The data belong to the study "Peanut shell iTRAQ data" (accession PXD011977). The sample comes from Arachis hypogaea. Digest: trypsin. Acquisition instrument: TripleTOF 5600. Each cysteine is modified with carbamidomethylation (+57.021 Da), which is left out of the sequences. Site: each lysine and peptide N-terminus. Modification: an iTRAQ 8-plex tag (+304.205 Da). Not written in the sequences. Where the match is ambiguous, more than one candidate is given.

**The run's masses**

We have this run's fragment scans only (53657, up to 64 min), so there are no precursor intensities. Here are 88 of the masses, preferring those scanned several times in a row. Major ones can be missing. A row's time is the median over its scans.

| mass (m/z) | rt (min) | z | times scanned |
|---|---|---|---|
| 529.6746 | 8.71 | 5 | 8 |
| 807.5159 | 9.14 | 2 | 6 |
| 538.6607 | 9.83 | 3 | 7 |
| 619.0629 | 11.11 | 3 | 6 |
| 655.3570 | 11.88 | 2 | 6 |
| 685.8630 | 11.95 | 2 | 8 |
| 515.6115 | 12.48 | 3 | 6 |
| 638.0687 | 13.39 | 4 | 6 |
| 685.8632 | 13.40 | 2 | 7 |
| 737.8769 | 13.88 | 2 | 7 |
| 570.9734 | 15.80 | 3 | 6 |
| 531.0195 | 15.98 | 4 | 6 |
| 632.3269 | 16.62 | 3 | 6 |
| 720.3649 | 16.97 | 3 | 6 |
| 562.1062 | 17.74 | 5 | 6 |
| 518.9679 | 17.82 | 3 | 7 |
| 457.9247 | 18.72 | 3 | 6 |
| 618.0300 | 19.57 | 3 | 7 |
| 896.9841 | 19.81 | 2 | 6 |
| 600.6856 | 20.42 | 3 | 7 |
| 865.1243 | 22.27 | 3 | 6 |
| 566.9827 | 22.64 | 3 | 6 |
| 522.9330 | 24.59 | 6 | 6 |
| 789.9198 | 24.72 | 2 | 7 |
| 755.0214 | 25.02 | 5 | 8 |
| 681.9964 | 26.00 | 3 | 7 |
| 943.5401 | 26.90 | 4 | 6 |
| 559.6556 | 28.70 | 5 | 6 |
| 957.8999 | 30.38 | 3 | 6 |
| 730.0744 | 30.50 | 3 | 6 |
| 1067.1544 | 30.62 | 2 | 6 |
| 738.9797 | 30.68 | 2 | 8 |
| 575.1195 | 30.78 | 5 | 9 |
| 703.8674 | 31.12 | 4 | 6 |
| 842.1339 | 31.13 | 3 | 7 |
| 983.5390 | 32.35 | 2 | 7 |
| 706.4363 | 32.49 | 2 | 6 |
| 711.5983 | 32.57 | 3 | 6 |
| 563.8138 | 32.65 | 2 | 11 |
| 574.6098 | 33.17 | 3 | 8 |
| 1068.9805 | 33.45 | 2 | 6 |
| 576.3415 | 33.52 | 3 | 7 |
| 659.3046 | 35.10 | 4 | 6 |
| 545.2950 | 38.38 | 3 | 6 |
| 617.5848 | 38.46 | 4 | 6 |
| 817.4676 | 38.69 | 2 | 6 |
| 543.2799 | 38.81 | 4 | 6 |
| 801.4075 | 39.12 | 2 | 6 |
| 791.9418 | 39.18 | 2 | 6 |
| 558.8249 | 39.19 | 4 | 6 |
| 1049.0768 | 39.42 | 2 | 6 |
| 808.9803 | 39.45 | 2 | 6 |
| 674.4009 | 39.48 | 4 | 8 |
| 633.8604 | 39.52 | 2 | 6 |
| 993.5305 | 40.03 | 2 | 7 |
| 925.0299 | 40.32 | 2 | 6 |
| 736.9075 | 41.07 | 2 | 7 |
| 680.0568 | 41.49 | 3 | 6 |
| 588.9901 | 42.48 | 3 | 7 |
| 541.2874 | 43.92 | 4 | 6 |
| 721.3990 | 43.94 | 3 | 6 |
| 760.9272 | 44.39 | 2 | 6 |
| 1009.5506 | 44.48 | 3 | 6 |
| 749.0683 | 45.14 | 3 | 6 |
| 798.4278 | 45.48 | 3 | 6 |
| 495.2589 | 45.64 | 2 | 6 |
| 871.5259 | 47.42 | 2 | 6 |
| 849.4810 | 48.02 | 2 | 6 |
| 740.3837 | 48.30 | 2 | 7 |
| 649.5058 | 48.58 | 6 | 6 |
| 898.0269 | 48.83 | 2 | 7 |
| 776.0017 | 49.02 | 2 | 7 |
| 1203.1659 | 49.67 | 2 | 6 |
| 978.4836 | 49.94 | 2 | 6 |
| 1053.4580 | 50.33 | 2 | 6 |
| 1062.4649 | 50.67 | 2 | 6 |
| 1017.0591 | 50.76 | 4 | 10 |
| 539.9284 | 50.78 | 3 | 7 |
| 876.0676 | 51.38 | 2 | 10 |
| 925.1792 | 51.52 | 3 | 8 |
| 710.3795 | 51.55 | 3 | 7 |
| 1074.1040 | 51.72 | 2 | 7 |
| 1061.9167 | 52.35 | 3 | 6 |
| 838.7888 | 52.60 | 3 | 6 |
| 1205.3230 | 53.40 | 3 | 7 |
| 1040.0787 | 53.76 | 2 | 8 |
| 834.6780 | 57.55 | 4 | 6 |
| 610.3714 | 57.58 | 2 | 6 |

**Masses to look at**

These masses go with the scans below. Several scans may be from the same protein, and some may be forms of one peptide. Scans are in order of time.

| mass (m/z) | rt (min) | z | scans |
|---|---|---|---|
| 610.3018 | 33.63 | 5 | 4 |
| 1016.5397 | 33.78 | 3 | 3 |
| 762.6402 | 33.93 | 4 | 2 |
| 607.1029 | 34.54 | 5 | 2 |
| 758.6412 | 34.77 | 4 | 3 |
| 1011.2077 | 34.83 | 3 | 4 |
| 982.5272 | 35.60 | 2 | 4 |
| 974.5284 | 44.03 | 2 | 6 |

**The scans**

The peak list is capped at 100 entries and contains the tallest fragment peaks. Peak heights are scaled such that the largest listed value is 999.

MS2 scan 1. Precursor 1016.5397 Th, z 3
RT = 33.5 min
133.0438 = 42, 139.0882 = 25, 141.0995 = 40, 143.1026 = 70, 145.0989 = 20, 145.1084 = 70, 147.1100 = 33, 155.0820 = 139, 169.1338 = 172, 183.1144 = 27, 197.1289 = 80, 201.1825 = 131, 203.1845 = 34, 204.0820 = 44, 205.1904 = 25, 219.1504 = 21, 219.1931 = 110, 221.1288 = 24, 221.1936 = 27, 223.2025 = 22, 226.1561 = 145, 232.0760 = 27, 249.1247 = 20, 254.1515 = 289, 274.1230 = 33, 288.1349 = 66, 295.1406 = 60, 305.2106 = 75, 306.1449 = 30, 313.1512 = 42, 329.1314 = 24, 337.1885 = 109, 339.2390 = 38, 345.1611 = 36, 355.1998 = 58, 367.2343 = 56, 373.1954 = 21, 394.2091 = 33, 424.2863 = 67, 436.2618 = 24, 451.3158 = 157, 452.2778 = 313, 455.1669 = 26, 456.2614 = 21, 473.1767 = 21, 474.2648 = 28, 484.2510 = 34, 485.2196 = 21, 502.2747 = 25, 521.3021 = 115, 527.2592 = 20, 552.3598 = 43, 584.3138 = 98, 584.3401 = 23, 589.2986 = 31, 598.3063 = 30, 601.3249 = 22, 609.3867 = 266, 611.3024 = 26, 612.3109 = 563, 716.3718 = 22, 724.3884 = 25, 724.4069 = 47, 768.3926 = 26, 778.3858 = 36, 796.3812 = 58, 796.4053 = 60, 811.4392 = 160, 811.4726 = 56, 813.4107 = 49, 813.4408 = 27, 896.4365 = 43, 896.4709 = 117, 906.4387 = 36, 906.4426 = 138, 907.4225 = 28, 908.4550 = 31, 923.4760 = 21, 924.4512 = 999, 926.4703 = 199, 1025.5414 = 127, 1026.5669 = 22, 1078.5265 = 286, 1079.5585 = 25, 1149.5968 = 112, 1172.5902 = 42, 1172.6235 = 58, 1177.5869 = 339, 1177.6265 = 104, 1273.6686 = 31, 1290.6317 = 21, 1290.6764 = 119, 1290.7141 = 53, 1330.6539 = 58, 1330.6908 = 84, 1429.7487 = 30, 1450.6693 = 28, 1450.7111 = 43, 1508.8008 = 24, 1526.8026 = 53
Peak labels:
y1 +K 451.3158
y2 +T 552.3598
y3 +G 609.3867
y4 +D 724.4069
y5 +S 811.4392
y6 +D 926.4703
y7 +V 1025.5414
y8 +F 1172.6235
y9 +T 1273.6686
y10 +G 1330.6908
y11 +V 1429.7487
y12 +P 1526.8026
b1 +F 452.2778
b2 +C 612.3109
b4 +PS 796.4053
b5 +Q 924.4512
b7 +PG 1078.5265
b8 +V 1177.5869
b9 +I 1290.6764
b10 +C 1450.7111
y6-H2O 908.4550
y12-H2O 1508.8008
b4-H2O 778.3858
b5-H2O 906.4426
b5-NH3 907.4225
a1 424.2863
a2 584.3138
a8 1149.5968
int. PG 155.0820
int. PV-CO 169.1338
int. PV 197.1289
int. TF-CO 221.1288
int. CA 232.0760
int. TF 249.1247
int. PGV 254.1515
int. IC 274.1230
int. GTF-H2O 288.1349
int. PSQ-H2O 295.1406
int. GTF 306.1449
int. PSQ 313.1512
int. ICA 345.1611
int. PVGT 355.1998
int. PGVI 367.2343
int. CPSQ 473.1767
C(cam) immonium 133.0438
tag ion 305.2106
Potential peptides: {"FCPSQPGVICAPVGTFVDSDGTK": "near certain"}

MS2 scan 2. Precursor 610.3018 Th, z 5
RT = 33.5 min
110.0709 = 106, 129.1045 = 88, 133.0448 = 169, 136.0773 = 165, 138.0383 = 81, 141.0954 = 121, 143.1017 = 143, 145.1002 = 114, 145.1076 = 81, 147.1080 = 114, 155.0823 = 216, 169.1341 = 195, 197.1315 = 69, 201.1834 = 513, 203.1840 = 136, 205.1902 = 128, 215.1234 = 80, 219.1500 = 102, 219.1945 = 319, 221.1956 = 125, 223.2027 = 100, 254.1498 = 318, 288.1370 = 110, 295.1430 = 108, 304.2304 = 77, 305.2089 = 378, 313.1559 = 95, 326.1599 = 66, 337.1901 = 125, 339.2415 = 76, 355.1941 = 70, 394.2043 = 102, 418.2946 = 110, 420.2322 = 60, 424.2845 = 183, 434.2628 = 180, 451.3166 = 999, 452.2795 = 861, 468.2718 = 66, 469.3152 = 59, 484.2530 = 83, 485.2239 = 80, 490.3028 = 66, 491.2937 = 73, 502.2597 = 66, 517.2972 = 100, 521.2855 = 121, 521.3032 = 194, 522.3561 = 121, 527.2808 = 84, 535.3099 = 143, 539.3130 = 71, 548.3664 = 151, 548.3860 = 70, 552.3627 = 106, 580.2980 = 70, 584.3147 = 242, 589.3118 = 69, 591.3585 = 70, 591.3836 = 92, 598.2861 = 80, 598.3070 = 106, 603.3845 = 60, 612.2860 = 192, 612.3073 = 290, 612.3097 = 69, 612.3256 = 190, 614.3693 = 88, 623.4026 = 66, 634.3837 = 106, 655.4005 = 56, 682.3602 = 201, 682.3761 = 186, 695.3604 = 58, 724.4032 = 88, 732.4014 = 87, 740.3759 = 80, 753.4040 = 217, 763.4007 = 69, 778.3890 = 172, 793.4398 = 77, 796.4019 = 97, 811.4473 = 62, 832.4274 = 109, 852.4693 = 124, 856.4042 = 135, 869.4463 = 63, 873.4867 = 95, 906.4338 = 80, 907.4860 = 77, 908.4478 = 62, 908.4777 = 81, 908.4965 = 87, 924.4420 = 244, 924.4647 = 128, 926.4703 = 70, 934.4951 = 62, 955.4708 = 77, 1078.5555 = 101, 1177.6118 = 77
The same neutral mass as scan 1, in a different charge state and at about the same time. Shared peaks include that scan's b4, b5, b8, y1, y2, y4, y5 and y6.
Peak labels:
y1 +K 451.3166
y2 +T 552.3627
y4 +DG 724.4032
y5 +S 811.4473
y6 +D 926.4703
b1 +F 452.2795
b2 +C 612.3097
b4 +PS 796.4019
b5 +Q 924.4647
b8 +PGV 1177.6118
y3-H2O 591.3836
y5-H2O 793.4398
y6-H2O 908.4478
b4-H2O 778.3890
b5-H2O 906.4338
a1 424.2845
a2 584.3147
int. PGV 254.1498
int. PVGT 355.1941
tag ion 305.2089
Potential peptides: {"FCPSQPGVICAPVGTFVDSDGTK": "very likely"}

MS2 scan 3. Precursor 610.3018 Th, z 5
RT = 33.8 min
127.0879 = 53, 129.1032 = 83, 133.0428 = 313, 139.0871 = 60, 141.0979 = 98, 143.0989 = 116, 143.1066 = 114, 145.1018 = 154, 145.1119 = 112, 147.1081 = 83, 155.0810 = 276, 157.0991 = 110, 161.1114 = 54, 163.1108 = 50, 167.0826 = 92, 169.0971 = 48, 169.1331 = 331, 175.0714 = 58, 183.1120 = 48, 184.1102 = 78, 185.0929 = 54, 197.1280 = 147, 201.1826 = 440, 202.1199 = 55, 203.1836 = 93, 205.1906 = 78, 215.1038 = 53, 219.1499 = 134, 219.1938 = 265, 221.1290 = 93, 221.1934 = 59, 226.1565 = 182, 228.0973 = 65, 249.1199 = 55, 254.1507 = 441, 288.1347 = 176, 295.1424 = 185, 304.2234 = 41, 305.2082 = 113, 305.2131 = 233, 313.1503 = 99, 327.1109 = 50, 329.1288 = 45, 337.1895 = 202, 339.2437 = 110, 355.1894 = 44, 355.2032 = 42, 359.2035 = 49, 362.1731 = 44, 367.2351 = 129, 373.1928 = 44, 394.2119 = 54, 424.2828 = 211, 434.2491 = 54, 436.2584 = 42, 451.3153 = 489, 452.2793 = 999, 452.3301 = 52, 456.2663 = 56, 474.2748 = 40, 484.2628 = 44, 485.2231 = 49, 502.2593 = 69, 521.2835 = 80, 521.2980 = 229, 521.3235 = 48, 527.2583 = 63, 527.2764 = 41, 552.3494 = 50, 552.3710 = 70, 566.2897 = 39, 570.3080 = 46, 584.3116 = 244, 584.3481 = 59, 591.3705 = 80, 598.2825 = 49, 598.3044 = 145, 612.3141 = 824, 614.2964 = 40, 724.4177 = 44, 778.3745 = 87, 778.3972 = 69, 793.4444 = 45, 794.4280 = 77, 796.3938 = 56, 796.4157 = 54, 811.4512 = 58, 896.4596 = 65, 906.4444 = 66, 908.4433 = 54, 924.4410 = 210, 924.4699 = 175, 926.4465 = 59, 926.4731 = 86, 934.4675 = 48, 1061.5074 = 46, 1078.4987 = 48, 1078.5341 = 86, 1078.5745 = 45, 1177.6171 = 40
Same precursor as scan 2 and at about the same time. Shared peaks include that scan's b2, b4, b8, y1, y2, y4, y5 and y6.
Peak labels:
y1 +K 451.3153
y2 +T 552.3710
y4 +DG 724.4177
y5 +S 811.4512
y6 +D 926.4731
b1 +F 452.2793
b2 +C 612.3141
b4 +PS 796.3938
b5 +Q 924.4410
b7 +PG 1078.5341
b8 +V 1177.6171
y3-H2O 591.3705
y5-H2O 793.4444
y5-NH3 794.4280
b4-H2O 778.3972
b5-H2O 906.4444
b7-NH3 1061.5074
a1 424.2828
a2 584.3116
a5 896.4596
int. PGV 254.1507
int. PSQ-H2O 295.1424
int. PSQ 313.1503
int. CAP 329.1288
int. FVD 362.1731
int. PGVI 367.2351
int. VIC 373.1928
int. PGVICA 598.3044
C(cam) immonium 133.0428
tag ion 305.2131
Potential peptides: {"FCPSQPGVICAPVGTFVDSDGTK": "near certain"}

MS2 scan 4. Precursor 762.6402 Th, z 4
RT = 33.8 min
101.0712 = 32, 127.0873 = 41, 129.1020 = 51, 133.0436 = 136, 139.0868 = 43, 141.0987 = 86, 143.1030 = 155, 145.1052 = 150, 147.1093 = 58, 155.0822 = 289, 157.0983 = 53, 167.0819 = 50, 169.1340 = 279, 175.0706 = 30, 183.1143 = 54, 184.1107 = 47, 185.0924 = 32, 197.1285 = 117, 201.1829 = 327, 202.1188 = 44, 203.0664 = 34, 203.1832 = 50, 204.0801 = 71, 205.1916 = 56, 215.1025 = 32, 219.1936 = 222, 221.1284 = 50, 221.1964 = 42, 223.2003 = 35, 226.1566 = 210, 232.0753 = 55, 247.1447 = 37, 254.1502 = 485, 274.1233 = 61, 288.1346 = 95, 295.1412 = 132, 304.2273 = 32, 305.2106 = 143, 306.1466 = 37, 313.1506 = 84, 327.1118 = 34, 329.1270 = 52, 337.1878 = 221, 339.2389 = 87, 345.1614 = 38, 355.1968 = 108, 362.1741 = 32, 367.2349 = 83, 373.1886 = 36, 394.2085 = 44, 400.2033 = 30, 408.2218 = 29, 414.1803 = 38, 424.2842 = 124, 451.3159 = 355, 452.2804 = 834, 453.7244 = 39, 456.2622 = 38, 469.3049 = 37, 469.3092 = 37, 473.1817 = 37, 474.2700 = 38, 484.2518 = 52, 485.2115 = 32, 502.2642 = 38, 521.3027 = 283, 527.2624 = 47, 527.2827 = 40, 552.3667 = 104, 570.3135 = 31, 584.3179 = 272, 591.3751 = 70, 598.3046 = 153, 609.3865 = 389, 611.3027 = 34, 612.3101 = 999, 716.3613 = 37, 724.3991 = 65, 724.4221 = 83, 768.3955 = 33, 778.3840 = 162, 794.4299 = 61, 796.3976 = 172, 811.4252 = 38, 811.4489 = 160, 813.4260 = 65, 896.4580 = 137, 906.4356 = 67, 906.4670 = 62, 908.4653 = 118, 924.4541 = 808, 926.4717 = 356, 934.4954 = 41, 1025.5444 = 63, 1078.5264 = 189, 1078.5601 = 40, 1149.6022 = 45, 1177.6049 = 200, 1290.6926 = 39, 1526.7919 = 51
The same neutral mass as scan 2, at another charge and at about the same time. Shared peaks include scan 2's b2, b4, b5, b8, y1, y2, y5 and y6.
Peak labels:
y1 +K 451.3159
y2 +T 552.3667
y3 +G 609.3865
y4 +D 724.4221
y5 +S 811.4489
y6 +D 926.4717
y7 +V 1025.5444
y12 1526.7919
b1 +F 452.2804
b2 +C 612.3101
b4 +PS 796.3976
b5 +Q 924.4541
b7 +PG 1078.5264
b8 +V 1177.6049
b9 +I 1290.6926
y3-H2O 591.3751
y5-NH3 794.4299
y6-H2O 908.4653
b4-H2O 778.3840
b5-H2O 906.4356
a1 424.2842
a2 584.3179
a4 768.3955
a5 896.4580
a8 1149.6022
int. PG-CO 127.0873
int. GV-CO 129.1020
int. PG 155.0822
int. GV 157.0983
int. PS-H2O 167.0819
int. PV-CO 169.1340
int. DS-CO 175.0706
int. PS 185.0924
int. PV 197.1285
int. DS 203.0664
int. CA-CO 204.0801
int. VD 215.1025
int. CA 232.0753
int. FV 247.1447
int. PGV 254.1502
int. IC 274.1233
int. GTF-H2O 288.1346
int. PSQ-H2O 295.1412
int. GTF 306.1466
int. PSQ 313.1506
int. CAP 329.1270
int. ICA 345.1614
int. PVGT 355.1968
int. PGVI 367.2349
int. VIC 373.1886
int. CPSQ 473.1817
int. PVGTF 502.2642
int. PGVIC 527.2624
int. PGVICA 598.3046
Q immonium 101.0712
C(cam) immonium 133.0436
tag ion 305.2106
Potential peptides: {"FCPSQPGVICAPVGTFVDSDGTK": "near certain"}

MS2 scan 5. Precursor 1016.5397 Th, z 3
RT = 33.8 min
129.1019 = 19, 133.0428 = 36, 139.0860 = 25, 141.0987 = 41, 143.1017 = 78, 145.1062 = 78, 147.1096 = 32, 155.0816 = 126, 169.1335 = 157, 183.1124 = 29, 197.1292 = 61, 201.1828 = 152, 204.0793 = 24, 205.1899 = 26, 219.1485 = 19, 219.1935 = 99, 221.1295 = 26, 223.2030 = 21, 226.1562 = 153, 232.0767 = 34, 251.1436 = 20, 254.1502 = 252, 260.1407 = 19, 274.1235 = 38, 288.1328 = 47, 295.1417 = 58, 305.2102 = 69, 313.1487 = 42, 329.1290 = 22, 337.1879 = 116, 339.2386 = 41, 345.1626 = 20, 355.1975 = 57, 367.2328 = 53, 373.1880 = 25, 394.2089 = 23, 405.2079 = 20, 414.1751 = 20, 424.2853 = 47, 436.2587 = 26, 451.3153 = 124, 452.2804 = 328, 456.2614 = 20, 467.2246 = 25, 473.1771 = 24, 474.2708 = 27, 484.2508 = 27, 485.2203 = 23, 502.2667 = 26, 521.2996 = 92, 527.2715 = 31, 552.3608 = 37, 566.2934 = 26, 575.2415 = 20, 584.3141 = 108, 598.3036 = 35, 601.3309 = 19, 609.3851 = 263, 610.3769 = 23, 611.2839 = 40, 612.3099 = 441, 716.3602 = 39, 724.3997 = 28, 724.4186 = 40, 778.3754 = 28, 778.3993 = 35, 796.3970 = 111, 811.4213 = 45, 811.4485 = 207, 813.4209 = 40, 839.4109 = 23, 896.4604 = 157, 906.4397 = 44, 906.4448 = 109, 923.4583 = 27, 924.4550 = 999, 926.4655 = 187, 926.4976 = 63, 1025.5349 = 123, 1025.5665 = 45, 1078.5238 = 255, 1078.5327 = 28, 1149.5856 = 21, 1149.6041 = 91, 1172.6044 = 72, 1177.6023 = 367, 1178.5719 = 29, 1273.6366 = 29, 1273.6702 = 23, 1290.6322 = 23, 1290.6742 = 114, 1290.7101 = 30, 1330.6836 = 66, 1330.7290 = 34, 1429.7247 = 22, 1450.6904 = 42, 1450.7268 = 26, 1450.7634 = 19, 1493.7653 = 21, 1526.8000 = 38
The same precursor as scan 1 and at about the same time. Shared peaks include scan 1's y5, y6, y7, y8, y9, y10, y11 and y12.
Peak labels:
y1 +K 451.3153
y2 +T 552.3608
y3 +G 609.3851
y4 +D 724.4186
y5 +S 811.4485
y6 +D 926.4655
y7 +V 1025.5349
y8 +F 1172.6044
y9 +T 1273.6702
y10 +G 1330.6836
y11 +V 1429.7247
y12 +P 1526.8000
b1 +F 452.2804
b2 +C 612.3099
b4 +PS 796.3970
b5 +Q 924.4550
b7 +PG 1078.5327
b8 +V 1177.6023
b9 +I 1290.6742
b10 +C 1450.7268
b4-H2O 778.3754
b5-H2O 906.4448
a1 424.2853
a2 584.3141
a5 896.4604
a8 1149.6041
int. PG 155.0816
int. PV-CO 169.1335
int. PV 197.1292
int. CA-CO 204.0793
int. CA 232.0767
int. PGV 254.1502
int. IC 274.1235
int. PSQ-H2O 295.1417
int. PSQ 313.1487
int. CAP 329.1290
int. PVGT 355.1975
int. PGVI 367.2328
int. VIC 373.1880
int. PSQPG 467.2246
int. CPSQ 473.1771
int. PVGTF 502.2667
int. PSQPGV 566.2934
int. PGVICA 598.3036
int. PVGTFV 601.3309
C(cam) immonium 133.0428
tag ion 305.2102
Potential peptides: {"FCPSQPGVICAPVGTFVDSDGTK": "near certain"}

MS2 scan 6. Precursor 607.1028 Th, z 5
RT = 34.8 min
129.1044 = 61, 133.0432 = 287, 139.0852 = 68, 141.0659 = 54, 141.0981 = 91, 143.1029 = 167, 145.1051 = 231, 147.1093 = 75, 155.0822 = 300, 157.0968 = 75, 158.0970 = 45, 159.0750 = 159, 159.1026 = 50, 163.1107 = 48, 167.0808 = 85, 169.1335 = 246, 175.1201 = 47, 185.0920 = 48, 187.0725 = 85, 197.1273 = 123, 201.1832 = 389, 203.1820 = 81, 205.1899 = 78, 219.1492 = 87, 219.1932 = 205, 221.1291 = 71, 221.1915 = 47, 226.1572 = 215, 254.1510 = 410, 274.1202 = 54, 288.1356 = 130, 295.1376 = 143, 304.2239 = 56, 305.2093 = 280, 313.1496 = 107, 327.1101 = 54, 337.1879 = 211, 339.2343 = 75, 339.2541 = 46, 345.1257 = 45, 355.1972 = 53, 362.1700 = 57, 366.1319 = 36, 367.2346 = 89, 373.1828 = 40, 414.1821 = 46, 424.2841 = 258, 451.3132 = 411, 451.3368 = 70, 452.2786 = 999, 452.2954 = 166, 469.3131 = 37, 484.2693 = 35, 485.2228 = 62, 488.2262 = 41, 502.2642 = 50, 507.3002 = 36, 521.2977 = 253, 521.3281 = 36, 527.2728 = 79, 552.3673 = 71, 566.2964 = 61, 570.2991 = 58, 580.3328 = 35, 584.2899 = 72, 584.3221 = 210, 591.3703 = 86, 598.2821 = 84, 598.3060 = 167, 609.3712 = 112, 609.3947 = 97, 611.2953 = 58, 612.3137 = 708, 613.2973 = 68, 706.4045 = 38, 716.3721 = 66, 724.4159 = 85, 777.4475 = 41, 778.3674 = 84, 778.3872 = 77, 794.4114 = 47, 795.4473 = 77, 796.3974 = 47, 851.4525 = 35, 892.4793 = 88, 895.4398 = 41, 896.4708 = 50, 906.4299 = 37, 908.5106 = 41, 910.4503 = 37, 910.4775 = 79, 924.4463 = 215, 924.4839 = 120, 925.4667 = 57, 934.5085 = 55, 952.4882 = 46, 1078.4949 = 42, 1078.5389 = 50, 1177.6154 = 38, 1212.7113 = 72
Peak labels:
y1 +K 451.3132
y2 +T 552.3673
y3 +G 609.3947
y4 +D 724.4159
y5 +A 795.4473
y6 +D 910.4775
b1 +F 452.2786
b2 +C 612.3137
b4 +PS 796.3974
b5 +Q 924.4463
b7 +PG 1078.5389
b8 +V 1177.6154
y3-H2O 591.3703
y4-H2O 706.4045
y5-H2O 777.4475
y6-H2O 892.4793
y8-NH3²⁺ 570.2991
b4-H2O 778.3872
b5-H2O 906.4299
a1 424.2841
a2 584.3221
int. PGV 254.1510
int. PSQ 313.1496
int. CPS-H2O 327.1101
int. CPS 345.1257
int. PVGT 355.1972
int. FVD 362.1700
int. PGVI 367.2346
int. PVGTF 502.2642
int. PSQPGV 566.2964
int. PGVICA 598.3060
C(cam) immonium 133.0432
Potential peptides: {"FCPSQPGVICAPVGTFVDADGTK": "near certain"}

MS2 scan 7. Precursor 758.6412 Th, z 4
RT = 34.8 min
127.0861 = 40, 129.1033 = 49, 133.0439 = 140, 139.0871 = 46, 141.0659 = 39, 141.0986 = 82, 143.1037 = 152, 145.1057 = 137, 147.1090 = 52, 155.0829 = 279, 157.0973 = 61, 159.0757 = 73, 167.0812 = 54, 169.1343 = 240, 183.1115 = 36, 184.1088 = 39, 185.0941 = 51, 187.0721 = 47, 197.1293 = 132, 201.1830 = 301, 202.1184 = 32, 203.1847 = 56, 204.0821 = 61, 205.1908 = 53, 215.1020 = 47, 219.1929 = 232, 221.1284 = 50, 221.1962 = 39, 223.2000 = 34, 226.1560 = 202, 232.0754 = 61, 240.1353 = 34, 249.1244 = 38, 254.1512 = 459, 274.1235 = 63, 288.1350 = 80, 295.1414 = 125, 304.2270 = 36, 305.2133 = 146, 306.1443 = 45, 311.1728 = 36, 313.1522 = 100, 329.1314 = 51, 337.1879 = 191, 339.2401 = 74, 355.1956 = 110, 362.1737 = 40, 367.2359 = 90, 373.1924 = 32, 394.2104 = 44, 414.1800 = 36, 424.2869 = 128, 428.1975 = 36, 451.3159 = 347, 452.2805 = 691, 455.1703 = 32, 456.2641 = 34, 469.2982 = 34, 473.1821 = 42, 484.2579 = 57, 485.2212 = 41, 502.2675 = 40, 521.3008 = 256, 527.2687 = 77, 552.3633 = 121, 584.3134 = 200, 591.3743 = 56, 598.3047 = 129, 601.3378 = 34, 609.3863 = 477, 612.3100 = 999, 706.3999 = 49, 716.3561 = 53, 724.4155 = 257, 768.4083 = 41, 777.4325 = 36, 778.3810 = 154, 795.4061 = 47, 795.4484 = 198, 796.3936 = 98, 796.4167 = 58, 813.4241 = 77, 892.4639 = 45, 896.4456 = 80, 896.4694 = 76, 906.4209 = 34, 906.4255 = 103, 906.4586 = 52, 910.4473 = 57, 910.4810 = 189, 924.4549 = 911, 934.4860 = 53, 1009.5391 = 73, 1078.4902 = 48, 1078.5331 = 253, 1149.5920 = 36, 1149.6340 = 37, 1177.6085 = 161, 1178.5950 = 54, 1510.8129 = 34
Same neutral mass as scan 6, in a different charge state and at about the same time. The peaks in common include that scan's b7, b8, y1, y2, y3, y4, y5 and y6.
Peak labels:
y1 +K 451.3159
y2 +T 552.3633
y3 +G 609.3863
y4 +D 724.4155
y5 +A 795.4484
y6 +D 910.4810
y7 +V 1009.5391
y12 1510.8129
b1 +F 452.2805
b2 +C 612.3100
b4 +PS 796.3936
b5 +Q 924.4549
b7 +PG 1078.5331
b8 +V 1177.6085
y3-H2O 591.3743
y4-H2O 706.3999
y5-H2O 777.4325
y6-H2O 892.4639
b4-H2O 778.3810
b5-H2O 906.4586
a1 424.2869
a2 584.3134
int. PG-CO 127.0861
int. GV-CO 129.1033
int. GT-H2O 141.0659
int. PG 155.0829
int. GV 157.0973
int. GT 159.0757
int. PV-CO 169.1343
int. DA 187.0721
int. PV 197.1293
int. VD 215.1020
int. TF-CO 221.1284
int. CA 232.0754
int. TF 249.1244
int. PGV 254.1512
int. IC 274.1235
int. GTF-H2O 288.1350
int. PSQ-H2O 295.1414
int. GTF 306.1443
int. PSQ 313.1522
int. PVGT 355.1956
int. PGVI 367.2359
int. VIC 373.1924
int. CAPV 428.1975
int. CPSQ 473.1821
int. PVGTF 502.2675
int. PGVICA 598.3047
int. PVGTFV 601.3378
C(cam) immonium 133.0439
tag ion 305.2133
Potential peptides: {"FCPSQPGVICAPVGTFVDADGTK": "near certain"}

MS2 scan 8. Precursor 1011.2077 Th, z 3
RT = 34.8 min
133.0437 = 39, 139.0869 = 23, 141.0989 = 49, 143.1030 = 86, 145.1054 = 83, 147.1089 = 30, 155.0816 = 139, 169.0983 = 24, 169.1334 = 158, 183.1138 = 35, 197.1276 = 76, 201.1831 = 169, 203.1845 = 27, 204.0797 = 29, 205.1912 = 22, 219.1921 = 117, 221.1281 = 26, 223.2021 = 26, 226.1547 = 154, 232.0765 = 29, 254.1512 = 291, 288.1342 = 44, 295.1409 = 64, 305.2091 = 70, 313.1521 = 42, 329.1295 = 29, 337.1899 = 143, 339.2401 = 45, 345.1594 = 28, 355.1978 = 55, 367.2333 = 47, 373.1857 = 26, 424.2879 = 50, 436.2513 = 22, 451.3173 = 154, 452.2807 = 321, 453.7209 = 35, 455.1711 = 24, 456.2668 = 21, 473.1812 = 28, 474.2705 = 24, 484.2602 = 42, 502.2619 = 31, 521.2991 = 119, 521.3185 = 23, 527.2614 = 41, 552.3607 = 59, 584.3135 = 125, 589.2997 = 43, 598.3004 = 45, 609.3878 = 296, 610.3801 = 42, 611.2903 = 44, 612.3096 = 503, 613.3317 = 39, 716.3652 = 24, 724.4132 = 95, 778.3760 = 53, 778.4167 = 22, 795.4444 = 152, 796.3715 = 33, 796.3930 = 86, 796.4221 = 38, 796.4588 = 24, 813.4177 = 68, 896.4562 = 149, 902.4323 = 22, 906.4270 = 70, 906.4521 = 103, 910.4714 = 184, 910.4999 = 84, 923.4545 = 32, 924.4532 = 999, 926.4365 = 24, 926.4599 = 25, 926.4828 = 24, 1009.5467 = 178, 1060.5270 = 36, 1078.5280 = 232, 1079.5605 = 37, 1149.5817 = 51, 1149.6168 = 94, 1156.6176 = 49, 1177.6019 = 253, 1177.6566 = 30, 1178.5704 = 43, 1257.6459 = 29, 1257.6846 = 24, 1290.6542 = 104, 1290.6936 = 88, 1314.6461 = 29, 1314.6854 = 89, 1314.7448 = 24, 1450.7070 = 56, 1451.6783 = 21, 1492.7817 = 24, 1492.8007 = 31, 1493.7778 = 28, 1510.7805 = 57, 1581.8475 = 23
The same neutral mass as scan 7, at another charge and at about the same time. The peaks in common include that scan's y1, y2, y3, y4, y5, y6, y7 and y12.
Peak labels:
y1 +K 451.3173
y2 +T 552.3607
y3 +G 609.3878
y4 +D 724.4132
y5 +A 795.4444
y6 +D 910.4714
y7 +V 1009.5467
y8 +F 1156.6176
y9 +T 1257.6459
y10 +G 1314.6854
y12 +PV 1510.7805
y13 +A 1581.8475
y22²⁺ 1290.6542
b1 +F 452.2807
b2 +C 612.3096
b4 +PS 796.3930
b5 +Q 924.4532
b7 +PG 1078.5280
b8 +V 1177.6019
b9 +I 1290.6936
b10 +C 1450.7070
y5-NH3 778.4167
y12-H2O 1492.8007
y12-NH3 1493.7778
b4-H2O 778.3760
b5-H2O 906.4521
b7-H2O 1060.5270
a1 424.2879
a2 584.3135
a5 896.4562
int. PG 155.0816
int. AP 169.0983
int. PV-CO 169.1334
int. PV 197.1276
int. CA-CO 204.0797
int. CA 232.0765
int. PGV 254.1512
int. PSQ-H2O 295.1409
int. PSQ 313.1521
int. CAP 329.1295
int. ICA 345.1594
int. PVGT 355.1978
int. PGVI 367.2333
int. CPSQ 473.1812
int. PVGTF 502.2619
int. PGVIC 527.2614
int. PGVICA 598.3004
C(cam) immonium 133.0437
Potential peptides: {"FCPSQPGVICAPVGTFVDADGTK": "near certain"}

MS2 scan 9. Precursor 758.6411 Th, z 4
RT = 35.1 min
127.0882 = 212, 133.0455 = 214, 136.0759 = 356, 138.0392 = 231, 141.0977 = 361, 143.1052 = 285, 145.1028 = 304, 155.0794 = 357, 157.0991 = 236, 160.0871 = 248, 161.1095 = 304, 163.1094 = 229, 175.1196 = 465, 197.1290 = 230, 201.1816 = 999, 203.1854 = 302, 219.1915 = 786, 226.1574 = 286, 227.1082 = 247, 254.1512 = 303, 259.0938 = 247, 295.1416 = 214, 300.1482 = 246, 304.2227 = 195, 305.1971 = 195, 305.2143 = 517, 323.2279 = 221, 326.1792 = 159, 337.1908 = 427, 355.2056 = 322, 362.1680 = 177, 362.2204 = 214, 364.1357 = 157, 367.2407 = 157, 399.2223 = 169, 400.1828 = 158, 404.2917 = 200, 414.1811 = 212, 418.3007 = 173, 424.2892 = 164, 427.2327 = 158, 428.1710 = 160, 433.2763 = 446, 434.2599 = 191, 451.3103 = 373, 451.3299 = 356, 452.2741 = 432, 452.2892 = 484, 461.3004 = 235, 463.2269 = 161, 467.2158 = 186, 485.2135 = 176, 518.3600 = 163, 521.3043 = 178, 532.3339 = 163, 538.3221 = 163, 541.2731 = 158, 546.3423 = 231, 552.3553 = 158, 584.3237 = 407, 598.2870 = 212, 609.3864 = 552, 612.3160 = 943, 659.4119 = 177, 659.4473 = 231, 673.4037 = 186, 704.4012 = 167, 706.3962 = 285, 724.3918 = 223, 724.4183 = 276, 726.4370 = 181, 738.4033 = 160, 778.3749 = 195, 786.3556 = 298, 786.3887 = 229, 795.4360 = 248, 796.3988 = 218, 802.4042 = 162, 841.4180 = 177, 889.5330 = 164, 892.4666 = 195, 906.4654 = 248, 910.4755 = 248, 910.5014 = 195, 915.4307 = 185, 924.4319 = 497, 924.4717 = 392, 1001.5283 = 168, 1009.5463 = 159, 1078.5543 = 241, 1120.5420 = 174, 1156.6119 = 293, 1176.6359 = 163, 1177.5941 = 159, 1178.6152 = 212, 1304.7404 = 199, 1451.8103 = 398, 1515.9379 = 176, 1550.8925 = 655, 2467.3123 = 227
The same precursor as scan 7 and at about the same time. Recurring here: that scan's b8, y1, y2, y3, y4, y5, y6 and y7.
Peak labels:
y1 +K 451.3103
y2 +T 552.3553
y3 +G 609.3864
y3²⁺ 305.1971
y4 +D 724.4183
y5 +A 795.4360
y6 +D 910.4755
y7 +V 1009.5463
y8 +F 1156.6119
b1 +F 452.2741
b2 +C 612.3160
b4 +PS 796.3988
b5 +Q 924.4717
b8 +PGV 1177.5941
y4-H2O 706.3962
y6-H2O 892.4666
b4-H2O 778.3749
a1 424.2892
a2 584.3237
int. PGV 254.1512
int. FVD 362.1680
tag ion 305.2143
Potential peptides: {"FCPSQPGVICAPVGTFVDADGTK": "near certain"}

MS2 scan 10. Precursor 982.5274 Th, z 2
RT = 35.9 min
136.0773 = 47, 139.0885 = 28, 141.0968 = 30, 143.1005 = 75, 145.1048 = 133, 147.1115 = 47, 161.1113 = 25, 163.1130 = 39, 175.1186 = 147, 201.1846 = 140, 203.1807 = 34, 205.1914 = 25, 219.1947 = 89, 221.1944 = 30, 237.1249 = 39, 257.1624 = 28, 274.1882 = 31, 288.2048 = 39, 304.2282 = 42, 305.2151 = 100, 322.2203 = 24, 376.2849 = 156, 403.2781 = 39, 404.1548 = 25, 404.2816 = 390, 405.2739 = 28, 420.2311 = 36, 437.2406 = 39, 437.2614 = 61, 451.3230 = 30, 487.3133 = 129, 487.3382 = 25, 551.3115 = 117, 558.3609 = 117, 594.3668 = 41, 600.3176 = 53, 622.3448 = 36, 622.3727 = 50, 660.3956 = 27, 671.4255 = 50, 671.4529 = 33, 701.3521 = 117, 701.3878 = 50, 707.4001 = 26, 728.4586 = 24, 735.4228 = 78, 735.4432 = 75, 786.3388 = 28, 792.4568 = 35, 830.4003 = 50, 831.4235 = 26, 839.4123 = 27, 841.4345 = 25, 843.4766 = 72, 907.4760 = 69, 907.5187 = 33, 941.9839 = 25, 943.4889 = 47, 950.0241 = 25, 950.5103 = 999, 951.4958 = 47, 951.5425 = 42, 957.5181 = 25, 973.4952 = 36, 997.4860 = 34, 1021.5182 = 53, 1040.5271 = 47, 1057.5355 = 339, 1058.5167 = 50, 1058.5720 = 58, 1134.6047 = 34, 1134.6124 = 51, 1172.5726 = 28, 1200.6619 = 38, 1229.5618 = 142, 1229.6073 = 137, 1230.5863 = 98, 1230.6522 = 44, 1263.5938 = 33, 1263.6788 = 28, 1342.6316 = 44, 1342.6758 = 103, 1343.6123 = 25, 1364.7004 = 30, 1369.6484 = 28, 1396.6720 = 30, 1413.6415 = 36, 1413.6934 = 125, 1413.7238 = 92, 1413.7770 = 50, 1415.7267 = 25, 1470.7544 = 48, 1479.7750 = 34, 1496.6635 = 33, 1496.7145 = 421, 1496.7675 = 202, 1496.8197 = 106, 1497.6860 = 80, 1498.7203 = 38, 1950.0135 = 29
Peak labels:
y1 +R 175.1186
y2 +V 274.1882
y4 +YY 600.3176
y5 +T 701.3521
y6 +E 830.4003
y7 +I 943.4889
y8 +N 1057.5355
y9 +D 1172.5726
y10 +G 1229.5618
y11 +I 1342.6758
y12 +A 1413.6934
b1 +V 404.2816
b2 +M[+15.9949] 551.3115
b3 +A 622.3448
b4 +I 735.4432
b5 +G 792.4568
b6 +D 907.4760
b7 +N 1021.5182
b8 +I 1134.6124
b9 +E 1263.6788
b10 +T 1364.7004
y2-NH3 257.1624
y3-NH3 420.2311
y12-NH3 1396.6720
b2-CH4SO 487.3133
b5-CH4SO 728.4586
a1 376.2849
a3 594.3668
parent-CH4SO²⁺ 950.5103
parent-H2O²⁺ 973.4952
Y immonium 136.0773
Potential peptides: {"VM[+15.9949]AIGDNIETYYVR": "near certain"}

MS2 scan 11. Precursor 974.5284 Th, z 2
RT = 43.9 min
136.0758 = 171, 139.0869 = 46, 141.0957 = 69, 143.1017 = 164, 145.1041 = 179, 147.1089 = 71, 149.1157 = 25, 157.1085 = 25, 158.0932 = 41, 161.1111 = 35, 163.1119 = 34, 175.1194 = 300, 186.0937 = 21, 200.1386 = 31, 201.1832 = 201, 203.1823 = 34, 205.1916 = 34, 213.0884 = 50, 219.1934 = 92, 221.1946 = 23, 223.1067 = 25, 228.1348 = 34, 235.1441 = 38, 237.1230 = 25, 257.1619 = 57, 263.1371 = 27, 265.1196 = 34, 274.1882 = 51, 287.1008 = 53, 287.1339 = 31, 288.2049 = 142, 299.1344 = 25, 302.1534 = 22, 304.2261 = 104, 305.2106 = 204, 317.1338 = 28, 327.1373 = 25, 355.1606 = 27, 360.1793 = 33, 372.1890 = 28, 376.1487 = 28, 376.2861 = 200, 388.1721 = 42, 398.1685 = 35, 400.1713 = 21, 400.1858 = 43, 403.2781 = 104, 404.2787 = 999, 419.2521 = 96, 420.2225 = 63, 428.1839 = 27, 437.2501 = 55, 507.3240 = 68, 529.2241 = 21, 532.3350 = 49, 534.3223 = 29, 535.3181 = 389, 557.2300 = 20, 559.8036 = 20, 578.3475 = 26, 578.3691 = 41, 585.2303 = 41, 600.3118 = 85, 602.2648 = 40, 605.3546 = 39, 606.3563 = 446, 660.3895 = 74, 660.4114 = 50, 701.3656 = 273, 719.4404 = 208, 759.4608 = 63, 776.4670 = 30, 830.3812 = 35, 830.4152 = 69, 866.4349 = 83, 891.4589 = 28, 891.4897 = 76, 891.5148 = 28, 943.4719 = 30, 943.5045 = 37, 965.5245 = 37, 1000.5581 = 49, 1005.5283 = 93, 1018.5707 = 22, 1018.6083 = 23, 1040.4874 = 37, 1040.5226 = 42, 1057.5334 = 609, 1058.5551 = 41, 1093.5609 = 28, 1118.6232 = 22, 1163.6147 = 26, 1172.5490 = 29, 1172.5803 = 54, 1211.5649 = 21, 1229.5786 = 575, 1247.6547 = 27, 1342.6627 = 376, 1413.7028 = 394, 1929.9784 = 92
Against scan 10, the neutral mass is about 16.00 Da lighter. Recurring here: scan 10's y5, y6, y7, y8, y9, y10, y11 and y12. Moved by the same mass: scan 10's b2 to 535.3181, b3 to 606.3563, b4 to 719.4404, b5 to 776.4670, b6 to 891.4897.
Peak labels:
y1 +R 175.1194
y2 +V 274.1882
y3 +Y 437.2501
y4 +Y 600.3118
y5 +T 701.3656
y6 +E 830.4152
y7 +I 943.5045
y8 +N 1057.5334
y9 +D 1172.5490
y10 +G 1229.5786
y11 +I 1342.6627
y12 +A 1413.7028
b1 +V 404.2787
b2 +M 535.3181
b3 +A 606.3563
b4 +I 719.4404
b5 +G 776.4670
b6 +D 891.4897
b7 +N 1005.5283
b8 +I 1118.6232
b9 +E 1247.6547
y1-H2O 157.1085
y1-NH3 158.0932
y2-NH3 257.1619
y3-NH3 420.2225
y8-NH3 1040.4874
y10-H2O 1211.5649
a1 376.2861
a2 507.3240
a3 578.3691
parent-H2O²⁺ 965.5245
int. NI-CO 200.1386
int. NI 228.1348
int. YV-CO 235.1441
int. TY-CO 237.1230
int. YV 263.1371
int. TY 265.1196
int. GDN 287.1008
int. TYY 428.1839
Y immonium 136.0758
tag ion 305.2106
Potential peptides: {"VMAIGDNIETYYVR": "near certain"}

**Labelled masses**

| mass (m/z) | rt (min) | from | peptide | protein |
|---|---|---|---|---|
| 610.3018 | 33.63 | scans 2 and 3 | FCPSQPGVICAPVGTFVDSDGTK | Uncharacterized protein (A0A445D4P4) |
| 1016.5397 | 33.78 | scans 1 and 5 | FCPSQPGVICAPVGTFVDSDGTK | Uncharacterized protein (A0A445D4P4) |
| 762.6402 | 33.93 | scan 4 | FCPSQPGVICAPVGTFVDSDGTK | Uncharacterized protein (A0A445D4P4) |
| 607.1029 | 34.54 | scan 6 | FCPSQPGVICAPVGTFVDADGTK | a variant or close relative of Uncharacterized protein (A0A445D4P4) |
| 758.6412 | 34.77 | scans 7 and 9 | FCPSQPGVICAPVGTFVDADGTK | a variant or close relative of Uncharacterized protein (A0A445D4P4) |
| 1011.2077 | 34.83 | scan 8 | FCPSQPGVICAPVGTFVDADGTK | a variant or close relative of Uncharacterized protein (A0A445D4P4) |
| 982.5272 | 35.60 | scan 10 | VM[+15.9949]AIGDNIETYYVR | Uncharacterized protein (A0A445D4P4) |
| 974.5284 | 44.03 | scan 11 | VMAIGDNIETYYVR | Uncharacterized protein (A0A445D4P4) |

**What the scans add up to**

- Scans 1, 2, 3, 4, 5, 6, 7, 8, 9, 10 and 11: 3 peptides of Uncharacterized protein (Ahy_A05g023646, A0A445D4P4) or of its close relatives.